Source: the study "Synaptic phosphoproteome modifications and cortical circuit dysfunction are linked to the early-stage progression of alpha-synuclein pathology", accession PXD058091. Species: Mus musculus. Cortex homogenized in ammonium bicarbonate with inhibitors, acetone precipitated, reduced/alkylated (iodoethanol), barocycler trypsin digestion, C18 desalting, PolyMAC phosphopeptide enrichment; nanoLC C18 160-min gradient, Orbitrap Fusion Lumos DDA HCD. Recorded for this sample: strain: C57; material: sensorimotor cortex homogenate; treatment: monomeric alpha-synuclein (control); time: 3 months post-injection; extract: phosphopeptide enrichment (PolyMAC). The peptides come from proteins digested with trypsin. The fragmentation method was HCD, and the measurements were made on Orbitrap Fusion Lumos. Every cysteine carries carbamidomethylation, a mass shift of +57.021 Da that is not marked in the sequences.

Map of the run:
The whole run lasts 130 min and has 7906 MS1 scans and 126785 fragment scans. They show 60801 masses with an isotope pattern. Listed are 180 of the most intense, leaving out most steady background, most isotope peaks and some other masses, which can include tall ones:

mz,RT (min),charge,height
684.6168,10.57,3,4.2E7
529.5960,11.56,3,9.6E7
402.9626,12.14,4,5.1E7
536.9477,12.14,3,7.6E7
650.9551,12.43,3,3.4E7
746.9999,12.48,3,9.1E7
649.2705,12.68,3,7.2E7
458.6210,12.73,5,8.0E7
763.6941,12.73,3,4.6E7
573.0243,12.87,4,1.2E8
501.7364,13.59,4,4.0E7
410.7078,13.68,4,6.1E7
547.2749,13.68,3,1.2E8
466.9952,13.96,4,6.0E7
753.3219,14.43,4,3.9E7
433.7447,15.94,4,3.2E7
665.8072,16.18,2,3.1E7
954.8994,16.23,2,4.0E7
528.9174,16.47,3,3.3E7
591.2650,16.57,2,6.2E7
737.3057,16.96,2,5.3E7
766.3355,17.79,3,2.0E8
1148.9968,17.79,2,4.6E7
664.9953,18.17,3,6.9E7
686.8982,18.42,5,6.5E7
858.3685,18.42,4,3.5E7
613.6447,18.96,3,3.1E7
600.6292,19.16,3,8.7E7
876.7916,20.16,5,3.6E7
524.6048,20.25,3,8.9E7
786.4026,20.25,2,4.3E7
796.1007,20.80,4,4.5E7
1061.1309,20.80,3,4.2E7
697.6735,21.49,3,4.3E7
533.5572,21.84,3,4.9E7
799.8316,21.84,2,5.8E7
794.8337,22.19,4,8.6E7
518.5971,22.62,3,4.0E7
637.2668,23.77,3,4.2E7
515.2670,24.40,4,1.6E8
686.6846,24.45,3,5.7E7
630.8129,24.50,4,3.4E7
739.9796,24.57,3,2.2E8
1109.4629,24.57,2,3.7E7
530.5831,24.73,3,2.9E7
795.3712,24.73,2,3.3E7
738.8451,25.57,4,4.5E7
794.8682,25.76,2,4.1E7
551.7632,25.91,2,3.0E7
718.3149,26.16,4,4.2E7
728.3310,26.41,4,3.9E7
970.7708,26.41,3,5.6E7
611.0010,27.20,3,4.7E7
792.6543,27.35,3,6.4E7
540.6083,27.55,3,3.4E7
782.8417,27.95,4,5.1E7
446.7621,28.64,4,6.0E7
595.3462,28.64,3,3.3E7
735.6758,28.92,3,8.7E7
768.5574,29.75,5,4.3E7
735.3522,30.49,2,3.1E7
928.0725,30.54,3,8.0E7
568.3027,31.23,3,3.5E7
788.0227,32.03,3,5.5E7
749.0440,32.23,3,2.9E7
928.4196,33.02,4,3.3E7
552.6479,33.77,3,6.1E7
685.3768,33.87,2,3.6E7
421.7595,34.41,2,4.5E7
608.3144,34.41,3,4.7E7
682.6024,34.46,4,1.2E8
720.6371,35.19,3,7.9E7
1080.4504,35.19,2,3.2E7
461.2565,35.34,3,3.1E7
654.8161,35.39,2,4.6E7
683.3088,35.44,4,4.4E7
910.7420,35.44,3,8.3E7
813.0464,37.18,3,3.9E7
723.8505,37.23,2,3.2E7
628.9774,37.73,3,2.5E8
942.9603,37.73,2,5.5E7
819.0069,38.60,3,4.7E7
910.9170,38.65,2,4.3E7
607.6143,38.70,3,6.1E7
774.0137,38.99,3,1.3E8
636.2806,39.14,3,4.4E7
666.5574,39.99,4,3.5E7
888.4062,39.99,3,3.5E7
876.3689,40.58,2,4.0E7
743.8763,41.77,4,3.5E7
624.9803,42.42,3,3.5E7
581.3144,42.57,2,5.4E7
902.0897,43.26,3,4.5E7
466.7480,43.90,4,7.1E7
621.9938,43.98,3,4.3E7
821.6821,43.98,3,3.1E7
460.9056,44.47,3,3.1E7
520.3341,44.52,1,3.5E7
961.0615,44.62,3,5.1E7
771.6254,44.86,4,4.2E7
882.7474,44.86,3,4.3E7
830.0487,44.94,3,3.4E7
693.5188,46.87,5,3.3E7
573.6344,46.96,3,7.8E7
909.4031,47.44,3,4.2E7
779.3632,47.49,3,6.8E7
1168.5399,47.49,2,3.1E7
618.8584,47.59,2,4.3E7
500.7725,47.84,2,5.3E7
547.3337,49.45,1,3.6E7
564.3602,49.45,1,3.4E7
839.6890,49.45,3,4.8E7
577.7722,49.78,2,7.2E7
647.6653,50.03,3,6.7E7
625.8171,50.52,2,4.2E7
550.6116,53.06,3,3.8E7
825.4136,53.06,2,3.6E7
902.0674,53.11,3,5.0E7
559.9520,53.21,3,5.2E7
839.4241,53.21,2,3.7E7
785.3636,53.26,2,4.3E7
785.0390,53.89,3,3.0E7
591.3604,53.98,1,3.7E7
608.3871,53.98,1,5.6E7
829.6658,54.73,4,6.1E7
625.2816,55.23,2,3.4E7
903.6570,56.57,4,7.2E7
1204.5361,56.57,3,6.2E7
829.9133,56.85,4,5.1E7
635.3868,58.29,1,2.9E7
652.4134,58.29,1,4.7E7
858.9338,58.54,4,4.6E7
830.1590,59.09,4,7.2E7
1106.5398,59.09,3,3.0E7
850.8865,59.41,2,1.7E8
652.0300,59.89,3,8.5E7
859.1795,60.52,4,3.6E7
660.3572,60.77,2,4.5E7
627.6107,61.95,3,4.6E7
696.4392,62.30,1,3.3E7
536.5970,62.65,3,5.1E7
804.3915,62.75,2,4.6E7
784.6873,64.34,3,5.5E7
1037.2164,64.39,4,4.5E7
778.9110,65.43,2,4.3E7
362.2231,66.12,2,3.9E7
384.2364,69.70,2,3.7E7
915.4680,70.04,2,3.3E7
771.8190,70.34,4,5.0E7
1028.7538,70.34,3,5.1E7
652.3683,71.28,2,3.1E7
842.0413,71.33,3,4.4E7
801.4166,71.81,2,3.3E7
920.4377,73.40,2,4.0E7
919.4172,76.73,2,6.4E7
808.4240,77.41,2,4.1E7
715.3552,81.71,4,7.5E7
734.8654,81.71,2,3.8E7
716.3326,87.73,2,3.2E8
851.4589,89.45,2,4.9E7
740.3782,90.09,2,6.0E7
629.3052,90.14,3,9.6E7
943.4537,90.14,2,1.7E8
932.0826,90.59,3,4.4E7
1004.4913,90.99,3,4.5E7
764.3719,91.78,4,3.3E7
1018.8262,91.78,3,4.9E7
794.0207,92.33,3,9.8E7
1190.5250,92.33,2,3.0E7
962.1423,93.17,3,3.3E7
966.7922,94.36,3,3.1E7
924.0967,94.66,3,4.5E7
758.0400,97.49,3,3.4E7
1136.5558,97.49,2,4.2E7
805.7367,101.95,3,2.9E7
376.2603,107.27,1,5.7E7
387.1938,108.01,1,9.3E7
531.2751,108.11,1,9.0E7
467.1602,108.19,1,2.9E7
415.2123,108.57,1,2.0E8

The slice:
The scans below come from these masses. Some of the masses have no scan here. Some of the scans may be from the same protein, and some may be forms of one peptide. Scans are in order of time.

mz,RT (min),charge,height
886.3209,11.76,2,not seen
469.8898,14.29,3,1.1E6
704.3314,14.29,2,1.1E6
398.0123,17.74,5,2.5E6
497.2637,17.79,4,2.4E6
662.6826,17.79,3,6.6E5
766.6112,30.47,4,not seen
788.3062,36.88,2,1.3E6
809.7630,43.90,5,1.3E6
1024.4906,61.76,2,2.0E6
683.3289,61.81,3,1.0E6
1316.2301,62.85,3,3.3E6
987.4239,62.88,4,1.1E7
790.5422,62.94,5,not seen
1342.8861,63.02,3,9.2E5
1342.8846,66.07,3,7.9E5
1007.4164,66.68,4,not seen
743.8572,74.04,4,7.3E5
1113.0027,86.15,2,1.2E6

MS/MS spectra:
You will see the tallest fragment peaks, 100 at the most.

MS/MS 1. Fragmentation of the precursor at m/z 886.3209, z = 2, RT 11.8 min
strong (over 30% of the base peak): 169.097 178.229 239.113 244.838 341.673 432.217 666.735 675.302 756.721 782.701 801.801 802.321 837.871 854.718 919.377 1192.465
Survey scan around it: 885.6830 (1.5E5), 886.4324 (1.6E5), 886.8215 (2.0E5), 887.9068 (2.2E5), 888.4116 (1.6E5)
Best hit: APES(+79.97)DTGDEDQDQER
Est. probability: 90%
Source protein: a variant or close relative of Band 4.1-like protein 1 (Epb41l1, Q9Z2H5)
Assignments:
| m/z | ion |
|---|---|
| 432.217 | y3 |
| 919.377 | y7 |
| 675.302 | y5 |
| 1192.465 | y10 |
| 801.801 | y14-H3PO4++ |
| 169.097 | b2 |

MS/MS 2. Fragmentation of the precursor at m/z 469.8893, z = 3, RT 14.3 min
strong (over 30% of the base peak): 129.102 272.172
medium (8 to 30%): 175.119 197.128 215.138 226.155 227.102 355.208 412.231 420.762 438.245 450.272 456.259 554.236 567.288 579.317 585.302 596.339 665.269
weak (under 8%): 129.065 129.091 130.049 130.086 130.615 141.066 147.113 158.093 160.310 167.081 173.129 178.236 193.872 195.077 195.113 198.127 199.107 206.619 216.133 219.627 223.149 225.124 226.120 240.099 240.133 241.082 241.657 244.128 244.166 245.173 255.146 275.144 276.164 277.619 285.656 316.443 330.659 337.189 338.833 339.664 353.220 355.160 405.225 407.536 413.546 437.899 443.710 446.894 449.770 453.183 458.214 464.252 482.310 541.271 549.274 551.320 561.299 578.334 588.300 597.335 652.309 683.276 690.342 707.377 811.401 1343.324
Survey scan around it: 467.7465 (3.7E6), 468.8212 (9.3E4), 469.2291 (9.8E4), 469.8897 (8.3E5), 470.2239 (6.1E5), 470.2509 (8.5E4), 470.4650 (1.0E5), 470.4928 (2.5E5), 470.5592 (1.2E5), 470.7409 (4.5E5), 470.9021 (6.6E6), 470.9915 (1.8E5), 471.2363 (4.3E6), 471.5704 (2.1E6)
Best hit: ELKPEQETT(+79.97)PR
Est. probability: 99%
Source protein: Band 4.1-like protein 1 (Epb41l1, Q9Z2H5)
Assignments:
| m/z | ion |
|---|---|
| 272.172 | y2 |
| 579.317 | b5-H2O |
| 355.208 | y3-H3PO4 |
| 175.119 | y1 |
| 450.272 | b4-H2O |
| 585.302 | y5-H3PO4 |
| 554.236 | y4 |
| 456.259 | y4-H3PO4 |
| 215.138 | a2 |
| 665.269 | y5-H2O |
| 355.160 | internal PEQ |
| 707.377 | b6-H2O |
| 683.276 | y5 |
| 225.124 | b2-H2O |
| 353.220 | b3-H2O |
| 277.619 | y4++ |
| 255.146 | y2-NH3 |
| 597.335 | b5 |
| 453.183 | y3 |
| 158.093 | y1-NH3 |

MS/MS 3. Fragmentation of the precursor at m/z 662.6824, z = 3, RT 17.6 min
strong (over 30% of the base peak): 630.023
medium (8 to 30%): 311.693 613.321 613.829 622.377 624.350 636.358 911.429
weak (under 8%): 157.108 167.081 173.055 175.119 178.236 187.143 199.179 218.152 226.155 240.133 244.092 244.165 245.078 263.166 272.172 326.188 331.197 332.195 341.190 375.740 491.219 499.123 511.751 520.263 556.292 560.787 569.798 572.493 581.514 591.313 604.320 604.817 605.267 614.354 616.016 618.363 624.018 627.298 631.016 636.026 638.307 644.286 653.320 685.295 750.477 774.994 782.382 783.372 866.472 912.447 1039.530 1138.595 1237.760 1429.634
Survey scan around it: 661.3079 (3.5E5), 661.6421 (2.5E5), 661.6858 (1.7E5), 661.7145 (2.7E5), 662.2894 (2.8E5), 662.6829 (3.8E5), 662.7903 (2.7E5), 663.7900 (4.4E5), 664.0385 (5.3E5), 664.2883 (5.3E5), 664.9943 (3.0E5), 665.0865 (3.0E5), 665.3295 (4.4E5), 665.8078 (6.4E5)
Best hit: AGLREGS(+79.97)EEKVKPPRPR
Est. probability: 99%
Source protein: Band 4.1-like protein 1 (Epb41l1, Q9Z2H5)
Assignments:
| m/z | ion |
|---|---|
| 630.023 | precursor-H3PO4+++ |
| 622.377 | y5 |
| 911.429 | b9-H3PO4 |
| 311.693 | y5++ |
| 175.119 | y1 |
| 569.798 | b11-H3PO4++ |
| 263.166 | y4++ |
| 1039.530 | b10-H3PO4 |
| 618.363 | y10++ |
| 750.477 | y6 |
| 1138.595 | b11-H3PO4 |
| 520.263 | b10-H3PO4++ |
| 782.382 | b8-H3PO4 |
| 375.740 | y6++ |
| 272.172 | y2 |
| 226.155 | internal KP |
| 157.108 | y1-H2O |

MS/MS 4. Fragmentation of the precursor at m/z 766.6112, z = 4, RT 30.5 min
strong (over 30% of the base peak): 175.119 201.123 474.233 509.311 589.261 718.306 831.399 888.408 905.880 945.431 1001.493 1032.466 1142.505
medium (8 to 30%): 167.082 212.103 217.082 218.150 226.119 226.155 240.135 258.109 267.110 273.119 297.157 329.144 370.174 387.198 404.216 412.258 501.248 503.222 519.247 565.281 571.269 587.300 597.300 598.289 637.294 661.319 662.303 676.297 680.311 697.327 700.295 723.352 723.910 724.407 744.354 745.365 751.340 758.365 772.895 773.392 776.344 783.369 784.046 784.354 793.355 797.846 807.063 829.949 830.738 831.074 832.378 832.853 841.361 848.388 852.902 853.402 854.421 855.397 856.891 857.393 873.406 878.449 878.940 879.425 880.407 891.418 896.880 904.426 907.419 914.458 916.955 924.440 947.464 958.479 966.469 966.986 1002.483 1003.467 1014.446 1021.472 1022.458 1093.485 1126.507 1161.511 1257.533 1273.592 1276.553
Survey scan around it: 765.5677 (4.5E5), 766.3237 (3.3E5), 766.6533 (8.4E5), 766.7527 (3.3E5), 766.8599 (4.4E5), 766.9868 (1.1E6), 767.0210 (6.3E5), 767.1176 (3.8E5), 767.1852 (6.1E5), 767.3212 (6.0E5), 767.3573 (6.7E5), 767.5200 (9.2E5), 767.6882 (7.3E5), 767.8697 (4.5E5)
Best hit: TEGLVFAQDLKGPSSQEDESGGLEDSPDR
Est. probability: 90%
Source protein: Band 4.1-like protein 1 (Epb41l1, Q9Z2H5)
Assignments:
| m/z | ion |
|---|---|
| 718.306 | y6 |
| 474.233 | y4 |
| 945.431 | y9 |
| 589.261 | y5 |
| 1032.466 | y10 |
| 888.408 | y8 |
| 175.119 | y1 |
| 831.399 | y7 |
| 387.198 | y3 |
| 700.295 | y6-H2O |
| 1161.511 | y11 |
| 370.174 | y3-NH3 |
| 855.397 | y24+++ |
| 1276.553 | y12 |
| 1014.446 | y10-H2O |
| 1273.592 | y24-H2O++ |
| 273.119 | y2-NH3 |

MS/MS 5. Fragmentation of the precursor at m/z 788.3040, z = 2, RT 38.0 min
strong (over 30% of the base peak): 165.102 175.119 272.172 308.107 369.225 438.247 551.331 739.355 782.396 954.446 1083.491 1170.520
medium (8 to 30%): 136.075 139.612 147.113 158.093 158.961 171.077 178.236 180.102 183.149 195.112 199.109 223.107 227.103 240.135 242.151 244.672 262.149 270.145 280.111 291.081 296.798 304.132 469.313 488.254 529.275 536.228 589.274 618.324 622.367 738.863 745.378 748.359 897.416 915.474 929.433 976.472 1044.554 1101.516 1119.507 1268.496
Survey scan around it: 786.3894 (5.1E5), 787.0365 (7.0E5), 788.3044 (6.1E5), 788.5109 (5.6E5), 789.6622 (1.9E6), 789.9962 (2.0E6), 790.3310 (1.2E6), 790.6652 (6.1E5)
Best hit: FCSEGDCAIS(+79.97)PPR
Est. probability: 99%
Source protein: PH and SEC7 domain-containing protein 1 (Psd, Q5DTT2)
Assignments:
| m/z | ion |
|---|---|
| 1170.520 | y11-H3PO4 |
| 369.225 | y3 |
| 954.446 | y9-H3PO4 |
| 175.119 | y1 |
| 782.396 | y7-H3PO4 |
| 308.107 | b2 |
| 438.247 | y4-H3PO4 |
| 551.331 | y5-H3PO4 |
| 1083.491 | y10-H3PO4 |
| 272.172 | y2 |
| 622.367 | y6-H3PO4 |
| 1268.496 | y11 |
| 897.416 | y8-H3PO4 |
| 536.228 | y4 |
| 280.111 | a2 |
| 195.112 | internal PP |
| 158.093 | y1-NH3 |

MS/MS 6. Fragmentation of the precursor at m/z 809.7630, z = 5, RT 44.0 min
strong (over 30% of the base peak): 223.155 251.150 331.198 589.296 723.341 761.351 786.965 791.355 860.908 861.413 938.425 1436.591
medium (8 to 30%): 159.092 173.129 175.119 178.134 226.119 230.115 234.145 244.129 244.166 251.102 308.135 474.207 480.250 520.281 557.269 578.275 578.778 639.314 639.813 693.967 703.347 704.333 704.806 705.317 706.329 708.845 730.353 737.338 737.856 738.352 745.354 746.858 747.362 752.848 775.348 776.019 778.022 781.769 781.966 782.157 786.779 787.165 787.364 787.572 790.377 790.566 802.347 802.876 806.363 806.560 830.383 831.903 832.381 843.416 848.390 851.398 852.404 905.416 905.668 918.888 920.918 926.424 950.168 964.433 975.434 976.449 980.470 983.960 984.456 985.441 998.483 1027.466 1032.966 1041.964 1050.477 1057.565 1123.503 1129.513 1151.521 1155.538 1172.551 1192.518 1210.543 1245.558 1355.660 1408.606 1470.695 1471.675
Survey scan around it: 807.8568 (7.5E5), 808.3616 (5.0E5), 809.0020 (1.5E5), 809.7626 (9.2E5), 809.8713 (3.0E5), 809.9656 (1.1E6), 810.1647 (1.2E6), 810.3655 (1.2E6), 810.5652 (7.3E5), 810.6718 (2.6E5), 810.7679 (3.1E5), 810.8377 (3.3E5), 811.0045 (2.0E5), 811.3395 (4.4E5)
Best hit: HLTQQDTRPAEQSLDMDDKDYSEADGLSERTT(+79.97)PSK
Est. probability: 60%
Competing matches: HLTQQDTRPAEQSLDMDDKDYSEADGLSERT(+79.97)TPSK, probability 15%; HLTQQDTRPAEQSLDMDDKDYSEADGLS(+79.97)ERTTPSK, probability 15%
The fragments leave the site open.
Source protein: Band 4.1-like protein 1 (Epb41l1, Q9Z2H5)
Assignments (top candidate):
| m/z | ion |
|---|---|
| 251.150 | b2 |
| 223.155 | a2 |
| 331.198 | y3 |
| 861.413 | b15++ iso1 |
| 723.341 | b6 |
| 860.908 | b15++ |
| 984.456 | b17++ iso1 |
| 985.441 | y8 |
| 747.362 | b13++ iso1 |
| 234.145 | y2 |
| 746.858 | b13++ |
| 703.347 | b12++ |
| 852.404 | b15-NH3++ |
| 738.352 | b13-NH3++ |
| 806.363 | precursor-NH3^5 |
| 639.813 | b11++ iso1 |
| 1155.538 | y10 |
| 730.353 | y14-H3PO4++ |
| 737.338 | b19+++ |
| 926.424 | b16++ |
| 975.434 | b17-NH3++ |
| 1057.565 | y10-H3PO4 |
| 706.329 | b6-NH3 |
| 983.960 | b17++ |
| 639.314 | b11++ |
| 1032.966 | b18-NH3++ |
| 480.250 | b4 |
| 737.856 | b13-H2O++ |
| 578.275 | y10++ |
| 806.560 | precursor-NH3^5 iso1 |

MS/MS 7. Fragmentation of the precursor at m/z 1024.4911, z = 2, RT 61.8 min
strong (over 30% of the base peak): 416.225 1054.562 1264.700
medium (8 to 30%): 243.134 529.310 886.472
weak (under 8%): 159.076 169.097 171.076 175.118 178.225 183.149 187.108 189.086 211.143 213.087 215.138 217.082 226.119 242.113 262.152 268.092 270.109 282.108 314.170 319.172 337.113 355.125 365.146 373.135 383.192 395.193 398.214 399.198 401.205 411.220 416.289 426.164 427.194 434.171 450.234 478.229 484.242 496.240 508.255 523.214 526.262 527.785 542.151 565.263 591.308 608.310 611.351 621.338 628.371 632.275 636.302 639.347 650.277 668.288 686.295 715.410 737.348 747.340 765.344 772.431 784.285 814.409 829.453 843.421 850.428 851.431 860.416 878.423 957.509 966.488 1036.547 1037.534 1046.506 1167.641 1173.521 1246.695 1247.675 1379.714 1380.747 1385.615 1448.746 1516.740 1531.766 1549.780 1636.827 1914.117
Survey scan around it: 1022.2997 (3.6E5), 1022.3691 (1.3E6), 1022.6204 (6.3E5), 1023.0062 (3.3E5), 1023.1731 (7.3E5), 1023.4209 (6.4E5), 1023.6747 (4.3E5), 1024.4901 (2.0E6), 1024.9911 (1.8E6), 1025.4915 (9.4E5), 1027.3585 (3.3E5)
Best hit: LEASTS(+79.97)DPLPAGGGSVLPGSR
Est. probability: 50%
Competing matches: LEAST(+79.97)SDPLPAGGGSVLPGSR, probability 40%
The fragments leave the site open.
Source protein: PH and SEC7 domain-containing protein 1 (Psd, Q5DTT2)
Assignments (top candidate):
| m/z | ion |
|---|---|
| 1054.562 | y12 |
| 416.225 | y4 |
| 1264.700 | y14 |
| 886.472 | y10 |
| 529.310 | y5 |
| 243.134 | b2 |
| 957.509 | y11 |
| 1167.641 | y13 |
| 829.453 | y9 |
| 527.785 | y12++ |
| 175.118 | y1 |
| 1036.547 | y12-H2O |
| 399.198 | y4-NH3 |
| 215.138 | a2 |
| 314.170 | b3 |
| 772.431 | y8 |
| 628.371 | y6 |
| 1037.534 | y12-NH3 |
| 1448.746 | y16-H3PO4 |
| 715.410 | y7 |
| 383.192 | b4-H2O |
| 183.149 | internal PL-CO |
| 319.172 | y3 |
| 686.295 | b7-H3PO4 |
| 611.351 | y6-NH3 |
| 1246.695 | y14-H2O |
| 401.205 | b4 |
| 262.152 | y2 |
| 1247.675 | y14-NH3 |
| 226.119 | internal PAG |
| 169.097 | internal PA |
| 211.143 | internal PL |
| 398.214 | y4-H2O |
| 189.086 | internal ST |
| 242.113 | internal PGS |
| 171.076 | internal ST-H2O |
| 159.076 | internal AS |
| 1636.827 | y18-H3PO4 |
| 484.242 | b5-H2O |
| 427.194 | internal PAGGGS |
| 187.108 | internal SV |
| 213.087 | internal DP |

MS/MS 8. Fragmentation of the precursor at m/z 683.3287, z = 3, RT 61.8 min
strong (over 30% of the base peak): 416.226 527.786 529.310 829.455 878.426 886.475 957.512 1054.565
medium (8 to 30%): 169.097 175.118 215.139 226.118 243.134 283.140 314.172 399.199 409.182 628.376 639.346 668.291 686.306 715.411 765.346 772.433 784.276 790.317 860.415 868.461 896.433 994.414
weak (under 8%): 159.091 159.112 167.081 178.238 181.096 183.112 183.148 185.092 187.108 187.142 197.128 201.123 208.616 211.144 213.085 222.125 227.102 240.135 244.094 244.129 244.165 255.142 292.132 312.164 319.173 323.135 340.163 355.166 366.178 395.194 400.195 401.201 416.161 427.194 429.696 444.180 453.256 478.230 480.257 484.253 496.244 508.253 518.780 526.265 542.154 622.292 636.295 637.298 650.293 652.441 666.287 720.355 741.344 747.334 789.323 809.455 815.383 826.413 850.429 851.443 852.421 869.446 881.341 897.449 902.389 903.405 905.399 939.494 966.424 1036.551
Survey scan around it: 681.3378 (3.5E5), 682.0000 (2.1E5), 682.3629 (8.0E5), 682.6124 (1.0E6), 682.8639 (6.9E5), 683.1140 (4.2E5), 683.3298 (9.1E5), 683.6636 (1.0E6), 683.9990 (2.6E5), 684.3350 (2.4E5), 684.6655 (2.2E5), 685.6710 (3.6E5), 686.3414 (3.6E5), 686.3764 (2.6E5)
Best hit: LEASTS(+79.97)DPLPAGGGSVLPGSR
Est. probability: 55%
Competing matches: LEAST(+79.97)SDPLPAGGGSVLPGSR, probability 35%; LEAS(+79.97)TSDPLPAGGGSVLPGSR, probability 10%
The fragments leave the site open.
Source protein: PH and SEC7 domain-containing protein 1 (Psd, Q5DTT2)
Assignments (top candidate):
| m/z | ion |
|---|---|
| 886.475 | y10 |
| 416.226 | y4 |
| 1054.565 | y12 |
| 527.786 | y12++ |
| 529.310 | y5 |
| 957.512 | y11 |
| 829.455 | y9 |
| 772.433 | y8 |
| 226.118 | internal PAG |
| 628.376 | y6 |
| 169.097 | internal PA |
| 784.276 | b7 |
| 994.414 | b9 |
| 243.134 | b2 |
| 399.199 | y4-NH3 |
| 715.411 | y7 |
| 896.433 | b9-H3PO4 |
| 283.140 | internal PAGG |
| 868.461 | y10-H2O |
| 175.118 | y1 |
| 215.139 | a2 |
| 686.306 | b7-H3PO4 |
| 314.172 | b3 |
| 183.148 | internal PL-CO |
| 208.616 | y4++ |
| 340.163 | internal PAGGG |
| 518.780 | y12-H2O++ |
| 211.144 | internal PL |
| 966.424 | a9 |
| 1036.551 | y12-H2O |
| 427.194 | internal PAGGGS |
| 815.383 | y17-H2O++ |
| 319.173 | y3 |
| 939.494 | y11-H2O |
| 869.446 | y10-NH3 |
| 401.201 | b4 |
| 244.129 | internal GSV |
| 159.112 | internal SV-CO |
| 187.108 | internal SV |

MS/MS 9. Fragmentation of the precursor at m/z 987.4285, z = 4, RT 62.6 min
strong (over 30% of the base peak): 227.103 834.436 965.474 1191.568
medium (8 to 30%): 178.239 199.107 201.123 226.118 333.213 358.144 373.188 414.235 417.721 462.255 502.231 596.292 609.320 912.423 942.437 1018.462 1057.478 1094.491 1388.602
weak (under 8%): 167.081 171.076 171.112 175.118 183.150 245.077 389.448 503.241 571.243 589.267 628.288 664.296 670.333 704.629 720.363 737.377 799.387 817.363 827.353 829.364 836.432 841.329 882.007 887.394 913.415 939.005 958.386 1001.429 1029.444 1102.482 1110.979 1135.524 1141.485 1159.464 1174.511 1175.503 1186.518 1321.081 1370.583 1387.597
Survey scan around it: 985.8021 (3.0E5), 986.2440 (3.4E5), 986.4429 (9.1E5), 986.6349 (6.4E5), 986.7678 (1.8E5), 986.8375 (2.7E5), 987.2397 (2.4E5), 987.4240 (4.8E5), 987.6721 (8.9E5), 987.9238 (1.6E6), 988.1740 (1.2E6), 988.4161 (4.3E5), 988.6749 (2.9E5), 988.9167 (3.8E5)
Best hit: DLKGPSSQEDESGGLEDS(+79.97)PDRGACSTPEMPQFESVK
Est. probability: 85%
Source protein: Band 4.1-like protein 1 (Epb41l1, Q9Z2H5)
Assignments:
| m/z | ion |
|---|---|
| 834.436 | y7 |
| 1191.568 | y10 |
| 227.103 | internal PE |
| 965.474 | y8 |
| 201.123 | a2 |
| 596.292 | y10++ |
| 226.118 | internal PQ |
| 502.231 | internal PQFE |
| 199.107 | b4-NH3++ |
| 373.188 | internal PQF |
| 609.320 | y5 |
| 333.213 | y3 |
| 1057.478 | b10 |
| 358.144 | internal PEM |
| 1018.462 | y18++ |
| 417.721 | y7++ |
| 462.255 | y4 |
| 1388.602 | b14 iso1 |
| 414.235 | b4 |
| 912.423 | y16++ |
| 1186.518 | b11 |
| 1159.464 | y20++ |
| 1387.597 | b14 |
| 737.377 | y6 |
| 720.363 | y6-NH3 |
| 245.077 | internal ED |
| 171.112 | internal GL |

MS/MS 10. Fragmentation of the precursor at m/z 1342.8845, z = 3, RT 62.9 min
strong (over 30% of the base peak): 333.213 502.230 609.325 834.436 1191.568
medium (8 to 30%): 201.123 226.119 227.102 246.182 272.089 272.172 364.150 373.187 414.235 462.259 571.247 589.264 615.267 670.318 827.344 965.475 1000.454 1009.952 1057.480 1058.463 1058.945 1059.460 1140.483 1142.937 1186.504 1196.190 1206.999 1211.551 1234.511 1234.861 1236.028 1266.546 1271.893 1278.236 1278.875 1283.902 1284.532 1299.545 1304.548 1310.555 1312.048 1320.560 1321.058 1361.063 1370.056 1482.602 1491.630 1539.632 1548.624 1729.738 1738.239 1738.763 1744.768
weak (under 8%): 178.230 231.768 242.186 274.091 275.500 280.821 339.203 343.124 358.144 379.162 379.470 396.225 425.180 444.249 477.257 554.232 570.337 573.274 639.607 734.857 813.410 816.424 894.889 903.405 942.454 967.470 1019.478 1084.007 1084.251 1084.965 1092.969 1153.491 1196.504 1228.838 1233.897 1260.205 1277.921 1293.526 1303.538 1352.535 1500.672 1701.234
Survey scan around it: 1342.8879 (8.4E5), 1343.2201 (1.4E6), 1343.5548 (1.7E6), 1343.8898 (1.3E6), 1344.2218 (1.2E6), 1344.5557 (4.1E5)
Against scan 9, the neutral mass is about 79.95 Da heavier. Shared peaks include scan 9's b10, b11, y3, y4, y5, y7, y8 and y10.
Best hit: DLKGPSSQEDESGGLEDS(+79.97)PDRGACST(+79.97)PEMPQFESVK
Est. probability: 60%
Competing matches: DLKGPSSQEDESGGLEDS(+79.97)PDRGACS(+79.97)TPEMPQFESVK, probability 35%
The fragments leave the site open.
Source protein: Band 4.1-like protein 1 (Epb41l1, Q9Z2H5)
Assignments (top candidate):
| m/z | ion |
|---|---|
| 834.436 | y7 |
| 1191.568 | y10 |
| 333.213 | y3 |
| 502.230 | internal PQFE |
| 609.325 | y5 |
| 965.475 | y8 |
| 414.235 | b4 |
| 201.123 | a2 |
| 1304.548 | y35+++ |
| 1058.463 | y18++ |
| 462.259 | y4 |
| 373.187 | internal PQF |
| 1744.768 | b17 |
| 1284.532 | b24++ |
| 1186.504 | b11 |
| 1482.602 | b28-H3PO4++ |
| 246.182 | y2 |
| 1057.480 | b10 |
| 589.264 | internal PQFES |
| 1140.483 | b21++ |
| 364.150 | internal FES |
| 444.249 | y4-H2O |
| 1500.672 | b15 |
| 358.144 | internal PEM |
| 942.454 | b9 |
| 816.424 | y7-H2O |
| 339.203 | b3-H2O |
| 1092.969 | y19-H3PO4++ |
| 903.405 | y16-H3PO4++ |
| 396.225 | b4-H2O |
| 813.410 | b8 |

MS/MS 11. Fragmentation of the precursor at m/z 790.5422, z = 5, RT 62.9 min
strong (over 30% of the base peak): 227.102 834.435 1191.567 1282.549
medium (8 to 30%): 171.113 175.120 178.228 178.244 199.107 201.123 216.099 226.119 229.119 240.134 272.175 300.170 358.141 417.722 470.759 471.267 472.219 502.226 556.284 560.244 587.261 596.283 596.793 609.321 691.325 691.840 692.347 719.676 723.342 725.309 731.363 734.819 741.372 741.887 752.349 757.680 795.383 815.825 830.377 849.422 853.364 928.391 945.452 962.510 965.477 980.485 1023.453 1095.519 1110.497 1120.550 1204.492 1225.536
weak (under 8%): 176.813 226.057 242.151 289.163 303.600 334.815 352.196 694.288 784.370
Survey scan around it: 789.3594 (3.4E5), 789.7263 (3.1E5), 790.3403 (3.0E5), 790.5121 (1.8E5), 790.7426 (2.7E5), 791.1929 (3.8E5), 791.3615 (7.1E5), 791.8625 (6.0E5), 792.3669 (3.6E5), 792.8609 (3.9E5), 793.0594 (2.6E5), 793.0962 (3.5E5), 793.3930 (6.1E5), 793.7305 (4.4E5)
Best hit: DLKGPSSQEDESGGLEDS(+79.97)PDRGACSTPEMPQFESVK selected as M+2
Est. probability: 35%
Competing matches: DLKGPS(+79.97)SQEDESGGLEDSPDRGACSTPEMPQFESVK selected as M+2, probability 10%; DLKGPSS(+79.97)QEDESGGLEDSPDRGACSTPEMPQFESVK selected as M+2, probability 5%
The fragments leave the site open.
Source protein: Band 4.1-like protein 1 (Epb41l1, Q9Z2H5), if the peptide is right
Assignments (top candidate):
| m/z | ion |
|---|---|
| 834.435 | y7 |
| 1191.567 | y10 |
| 417.722 | y7++ |
| 1110.497 | y20-H3PO4++ |
| 201.123 | a2 |
| 596.283 | y10++ |
| 965.477 | y8 |
| 502.226 | internal PQFE |
| 199.107 | b4-NH3++ |
| 609.321 | y5 |
| 358.141 | internal PEM |
| 1204.492 | b23++ |
| 229.119 | b2 |

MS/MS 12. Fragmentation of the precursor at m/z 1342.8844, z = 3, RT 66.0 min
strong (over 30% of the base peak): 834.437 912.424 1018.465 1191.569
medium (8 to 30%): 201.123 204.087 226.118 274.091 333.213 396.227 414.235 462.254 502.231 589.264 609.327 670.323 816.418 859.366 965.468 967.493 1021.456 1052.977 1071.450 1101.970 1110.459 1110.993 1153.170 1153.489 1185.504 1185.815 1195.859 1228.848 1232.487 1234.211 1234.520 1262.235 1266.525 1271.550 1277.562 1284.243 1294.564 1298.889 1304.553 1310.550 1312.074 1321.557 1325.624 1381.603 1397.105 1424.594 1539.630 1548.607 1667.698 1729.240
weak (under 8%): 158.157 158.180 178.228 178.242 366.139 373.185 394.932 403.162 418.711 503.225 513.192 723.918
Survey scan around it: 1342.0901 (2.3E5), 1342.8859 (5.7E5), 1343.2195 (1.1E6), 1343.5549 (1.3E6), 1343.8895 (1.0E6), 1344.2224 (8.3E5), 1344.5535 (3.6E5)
Best hit: DLKGPSS(+79.97)QEDESGGLEDS(+79.97)PDRGACSTPEMPQFESVK
Est. probability: 40%
Competing matches: DLKGPS(+79.97)SQEDESGGLEDS(+79.97)PDRGACSTPEMPQFESVK, probability 25%; DLKGPSSQEDES(+79.97)GGLEDS(+79.97)PDRGACSTPEMPQFESVK, probability 25%
The fragments leave the site open.
Source protein: Band 4.1-like protein 1 (Epb41l1, Q9Z2H5)
Assignments (top candidate):
| m/z | ion |
|---|---|
| 834.437 | y7 |
| 1191.569 | y10 |
| 1018.465 | y18++ |
| 912.424 | y16++ |
| 226.118 | internal PQ |
| 333.213 | y3 |
| 502.231 | internal PQFE |
| 462.254 | y4 |
| 965.468 | y8 |
| 1052.977 | y19-H3PO4++ |
| 1271.550 | y22-H2O++ |
| 414.235 | b4 |
| 609.327 | y5 |
| 396.227 | b4-H2O |
| 201.123 | a2 |
| 1101.970 | y19++ |
| 816.418 | y7-H2O |
| 589.264 | internal PQFES |
| 373.185 | internal PQF |

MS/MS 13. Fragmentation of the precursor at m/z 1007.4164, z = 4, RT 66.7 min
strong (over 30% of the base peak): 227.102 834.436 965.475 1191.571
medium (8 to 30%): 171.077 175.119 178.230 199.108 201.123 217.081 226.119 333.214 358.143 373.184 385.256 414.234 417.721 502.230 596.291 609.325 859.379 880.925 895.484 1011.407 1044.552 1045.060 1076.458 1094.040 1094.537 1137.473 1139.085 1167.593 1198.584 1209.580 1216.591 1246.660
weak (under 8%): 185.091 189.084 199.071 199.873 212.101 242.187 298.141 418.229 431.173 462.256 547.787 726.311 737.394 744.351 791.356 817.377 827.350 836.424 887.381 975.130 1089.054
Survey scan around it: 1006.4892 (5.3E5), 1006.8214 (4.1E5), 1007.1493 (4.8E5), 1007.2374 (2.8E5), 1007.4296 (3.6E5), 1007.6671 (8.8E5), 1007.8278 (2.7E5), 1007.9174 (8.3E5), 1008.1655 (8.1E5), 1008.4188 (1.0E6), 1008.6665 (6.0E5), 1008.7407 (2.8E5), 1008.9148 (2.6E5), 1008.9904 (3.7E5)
Best hit: DLKGPS(+79.97)SQEDESGGLEDS(+79.97)PDRGACSTPEMPQFESVK
Est. probability: 20%
Competing matches: DLKGPSS(+79.97)QEDESGGLEDS(+79.97)PDRGACSTPEMPQFESVK, probability 15%; DLKGPSSQEDES(+79.97)GGLEDS(+79.97)PDRGACSTPEMPQFESVK, probability 10%; DLKGPSSQEDESGGLEDS(+79.97)PDRGACST(+79.97)PEMPQFESVK, probability 5%
The fragments leave the site open.
Source protein: Band 4.1-like protein 1 (Epb41l1, Q9Z2H5), if the peptide is right
Assignments (top candidate):
| m/z | ion |
|---|---|
| 834.436 | y7 |
| 1191.571 | y10 |
| 227.102 | internal PE |
| 965.475 | y8 |
| 226.119 | internal PQ |
| 596.291 | y10++ |
| 502.230 | internal PQFE |
| 199.108 | b4-NH3++ |
| 609.325 | y5 |
| 333.214 | y3 |
| 417.721 | y7++ |
| 358.143 | internal PEM |
| 201.123 | a2 |
| 373.184 | internal PQF |
| 414.234 | b4 |
| 217.081 | internal ES |
| 462.256 | y4 |
| 199.071 | internal ES-H2O |
| 242.187 | internal LK |

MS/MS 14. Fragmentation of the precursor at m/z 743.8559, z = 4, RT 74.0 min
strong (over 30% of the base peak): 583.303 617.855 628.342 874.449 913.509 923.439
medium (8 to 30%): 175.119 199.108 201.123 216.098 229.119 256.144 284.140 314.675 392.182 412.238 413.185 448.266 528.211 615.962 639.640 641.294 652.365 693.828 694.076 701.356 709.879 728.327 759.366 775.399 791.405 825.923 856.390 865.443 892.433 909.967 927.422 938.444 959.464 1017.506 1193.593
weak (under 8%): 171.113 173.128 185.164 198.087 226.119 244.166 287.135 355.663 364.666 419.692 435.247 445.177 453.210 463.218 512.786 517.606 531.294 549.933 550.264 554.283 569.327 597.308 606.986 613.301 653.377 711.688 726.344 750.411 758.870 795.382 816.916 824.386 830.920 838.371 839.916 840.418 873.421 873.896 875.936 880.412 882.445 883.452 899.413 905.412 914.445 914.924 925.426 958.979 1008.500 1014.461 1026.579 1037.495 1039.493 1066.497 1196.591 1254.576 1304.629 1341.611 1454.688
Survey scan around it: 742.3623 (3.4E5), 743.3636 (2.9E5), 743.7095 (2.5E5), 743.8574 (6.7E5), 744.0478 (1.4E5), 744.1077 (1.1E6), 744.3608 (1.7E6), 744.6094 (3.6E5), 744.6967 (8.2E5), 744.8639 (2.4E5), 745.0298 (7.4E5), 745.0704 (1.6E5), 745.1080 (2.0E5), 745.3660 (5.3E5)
Best hit: LSPWEDLSQAPTMDS(+79.97)PLEKNPRPAGR
Est. probability: 99%
Source protein: Phospholipid phosphatase-related protein type 2 (Plppr2, Q8VCY8)
Assignments:
| m/z | ion |
|---|---|
| 874.449 | y16-H3PO4++ |
| 617.855 | y11++ |
| 923.439 | y16++ |
| 201.123 | b2 |
| 709.879 | y13-H3PO4++ |
| 775.399 | y14-H3PO4++ |
| 615.962 | y16+++ |
| 528.211 | internal PWED |
| 909.967 | y17-H3PO4++ |
| 825.923 | y15-H3PO4++ |
| 284.140 | internal PW |
| 652.365 | y12-H3PO4++ |
| 641.294 | internal PWEDL |
| 256.144 | internal PW-CO |
| 175.119 | y1 |
| 701.356 | y12++ |
| 216.098 | internal SQ |
| 639.640 | y17+++ |
| 693.828 | y24++++ |
| 413.185 | internal PWE |
| 1017.506 | y19-H3PO4++ |
| 728.327 | b6 |
| 694.076 | y24++++ iso1 |
| 448.266 | y8++ |
| 412.238 | y11+++ |
| 759.366 | y13++ iso1 |
| 199.108 | internal PT |
| 653.377 | y6 |
| 824.386 | y14++ |
| 173.128 | a2 |
| 613.301 | b5 |
| 226.119 | internal PAG |
| 171.113 | internal PT-CO |
| 758.870 | y13++ |
| 512.786 | y9++ |
| 750.411 | y7-NH3 |
| 445.177 | internal PTMD |
| 1014.461 | y18-NH3++ |
| 1066.497 | y19++ |
| 198.087 | internal SQ-H2O |
| 550.264 | y14+++ iso1 |
| 914.445 | y16-H2O++ |
| 914.924 | y16-NH3++ |
| 287.135 | internal SQA |
| 569.327 | y10++ |
| 549.933 | y14+++ |
Probably co-isolated: DLYANTVLSGGTTM(+15.99)YPGIADR/3 at m/z 744.36, with b2 229.119, b3 392.182, b4 463.218, y6 628.342, y7 791.405, y8 938.444, y9 1039.493, y12 1254.576, y13 1341.611, y14 1454.688

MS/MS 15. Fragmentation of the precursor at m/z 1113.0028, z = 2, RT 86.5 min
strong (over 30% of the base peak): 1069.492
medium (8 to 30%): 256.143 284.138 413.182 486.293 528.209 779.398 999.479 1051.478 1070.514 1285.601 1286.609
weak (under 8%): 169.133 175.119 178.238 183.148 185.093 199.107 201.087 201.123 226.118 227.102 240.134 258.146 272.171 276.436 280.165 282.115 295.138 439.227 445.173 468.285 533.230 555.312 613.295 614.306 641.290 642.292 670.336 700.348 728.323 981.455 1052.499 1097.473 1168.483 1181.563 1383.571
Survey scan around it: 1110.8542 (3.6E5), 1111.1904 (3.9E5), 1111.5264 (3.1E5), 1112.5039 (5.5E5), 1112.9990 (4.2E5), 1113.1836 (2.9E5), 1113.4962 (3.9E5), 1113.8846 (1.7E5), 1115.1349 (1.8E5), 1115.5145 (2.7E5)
Best hit: LSPWEDLSQAPTMDS(+79.97)PLEK selected as M+1
Est. probability: 99%
Source protein: Phospholipid phosphatase-related protein type 2 (Plppr2, Q8VCY8)
Assignments:
| m/z | ion |
|---|---|
| 999.479 | y9-H3PO4 |
| 528.209 | internal PWED |
| 486.293 | y4 |
| 413.182 | internal PWE |
| 1070.514 | y10-H3PO4 |
| 1286.609 | y12-H3PO4 iso1 |
| 1285.601 | y12-H3PO4 |
| 1097.473 | y9 |
| 670.336 | y6-H3PO4 |
| 1168.483 | y10 |
| 728.323 | b6 |
| 555.312 | y5-H3PO4 |
| 1383.571 | y12 |
| 613.295 | b5 |
| 642.292 | internal PWEDL iso1 |
| 201.123 | b2 |
| 258.146 | y2-H2O |
| 641.290 | internal PWEDL |
| 445.173 | internal PTMD |
| 468.285 | y4-H2O |
| 280.165 | b3-H2O |

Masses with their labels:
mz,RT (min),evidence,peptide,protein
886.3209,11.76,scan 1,APES(+79.97)DTGDEDQDQER,a variant or close relative of Epb41l1
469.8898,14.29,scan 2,ELKPEQETT(+79.97)PR,Epb41l1
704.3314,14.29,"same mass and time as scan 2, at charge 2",ELKPEQETT(+79.97)PR,Epb41l1
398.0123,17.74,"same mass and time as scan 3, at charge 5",AGLREGS(+79.97)EEKVKPPRPR,Epb41l1
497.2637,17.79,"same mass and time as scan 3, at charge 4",AGLREGS(+79.97)EEKVKPPRPR,Epb41l1
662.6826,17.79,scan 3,AGLREGS(+79.97)EEKVKPPRPR,Epb41l1
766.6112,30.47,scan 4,TEGLVFAQDLKGPSSQEDESGGLEDSPDR,Epb41l1
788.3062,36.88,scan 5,FCSEGDCAIS(+79.97)PPR,Psd
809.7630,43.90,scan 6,HLTQQDTRPAEQSLDMDDKDYSEADGLSERTT(+79.97)PSK (site uncertain),Epb41l1
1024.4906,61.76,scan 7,LEASTS(+79.97)DPLPAGGGSVLPGSR (site uncertain),Psd
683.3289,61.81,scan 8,LEASTS(+79.97)DPLPAGGGSVLPGSR (site uncertain),Psd
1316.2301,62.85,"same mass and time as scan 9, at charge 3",DLKGPSSQEDESGGLEDS(+79.97)PDRGACSTPEMPQFESVK,Epb41l1
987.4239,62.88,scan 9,DLKGPSSQEDESGGLEDS(+79.97)PDRGACSTPEMPQFESVK,Epb41l1
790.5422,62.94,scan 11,DLKGPSSQEDESGGLEDS(+79.97)PDRGACSTPEMPQFESVK selected as M+2 (only a guess),"Epb41l1, if the peptide is right"
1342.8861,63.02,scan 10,DLKGPSSQEDESGGLEDS(+79.97)PDRGACST(+79.97)PEMPQFESVK (site uncertain),Epb41l1
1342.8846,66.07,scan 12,DLKGPSS(+79.97)QEDESGGLEDS(+79.97)PDRGACSTPEMPQFESVK (site uncertain),Epb41l1
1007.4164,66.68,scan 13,DLKGPS(+79.97)SQEDESGGLEDS(+79.97)PDRGACSTPEMPQFESVK (only a guess),"Epb41l1, if the peptide is right"
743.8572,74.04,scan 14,LSPWEDLSQAPTMDS(+79.97)PLEKNPRPAGR,Plppr2
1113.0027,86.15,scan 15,LSPWEDLSQAPTMDS(+79.97)PLEK selected as M+1,Plppr2

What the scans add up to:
- Scans 1, 2, 3, 4, 6, 9, 10 and 12: 6 peptides of Band 4.1-like protein 1 (Epb41l1, Q9Z2H5) or of its close relatives. Scans 11 and 13 may belong here too.
- Scans 5, 7 and 8: 2 peptides of PH and SEC7 domain-containing protein 1 (Psd, Q5DTT2). These scans cover residues 8-20 and 151-171 of its 1024 residues.
- Scans 14 and 15: 2 peptides of Phospholipid phosphatase-related protein type 2 (Plppr2, Q8VCY8). These scans cover residues 298-323 of its 343 residues.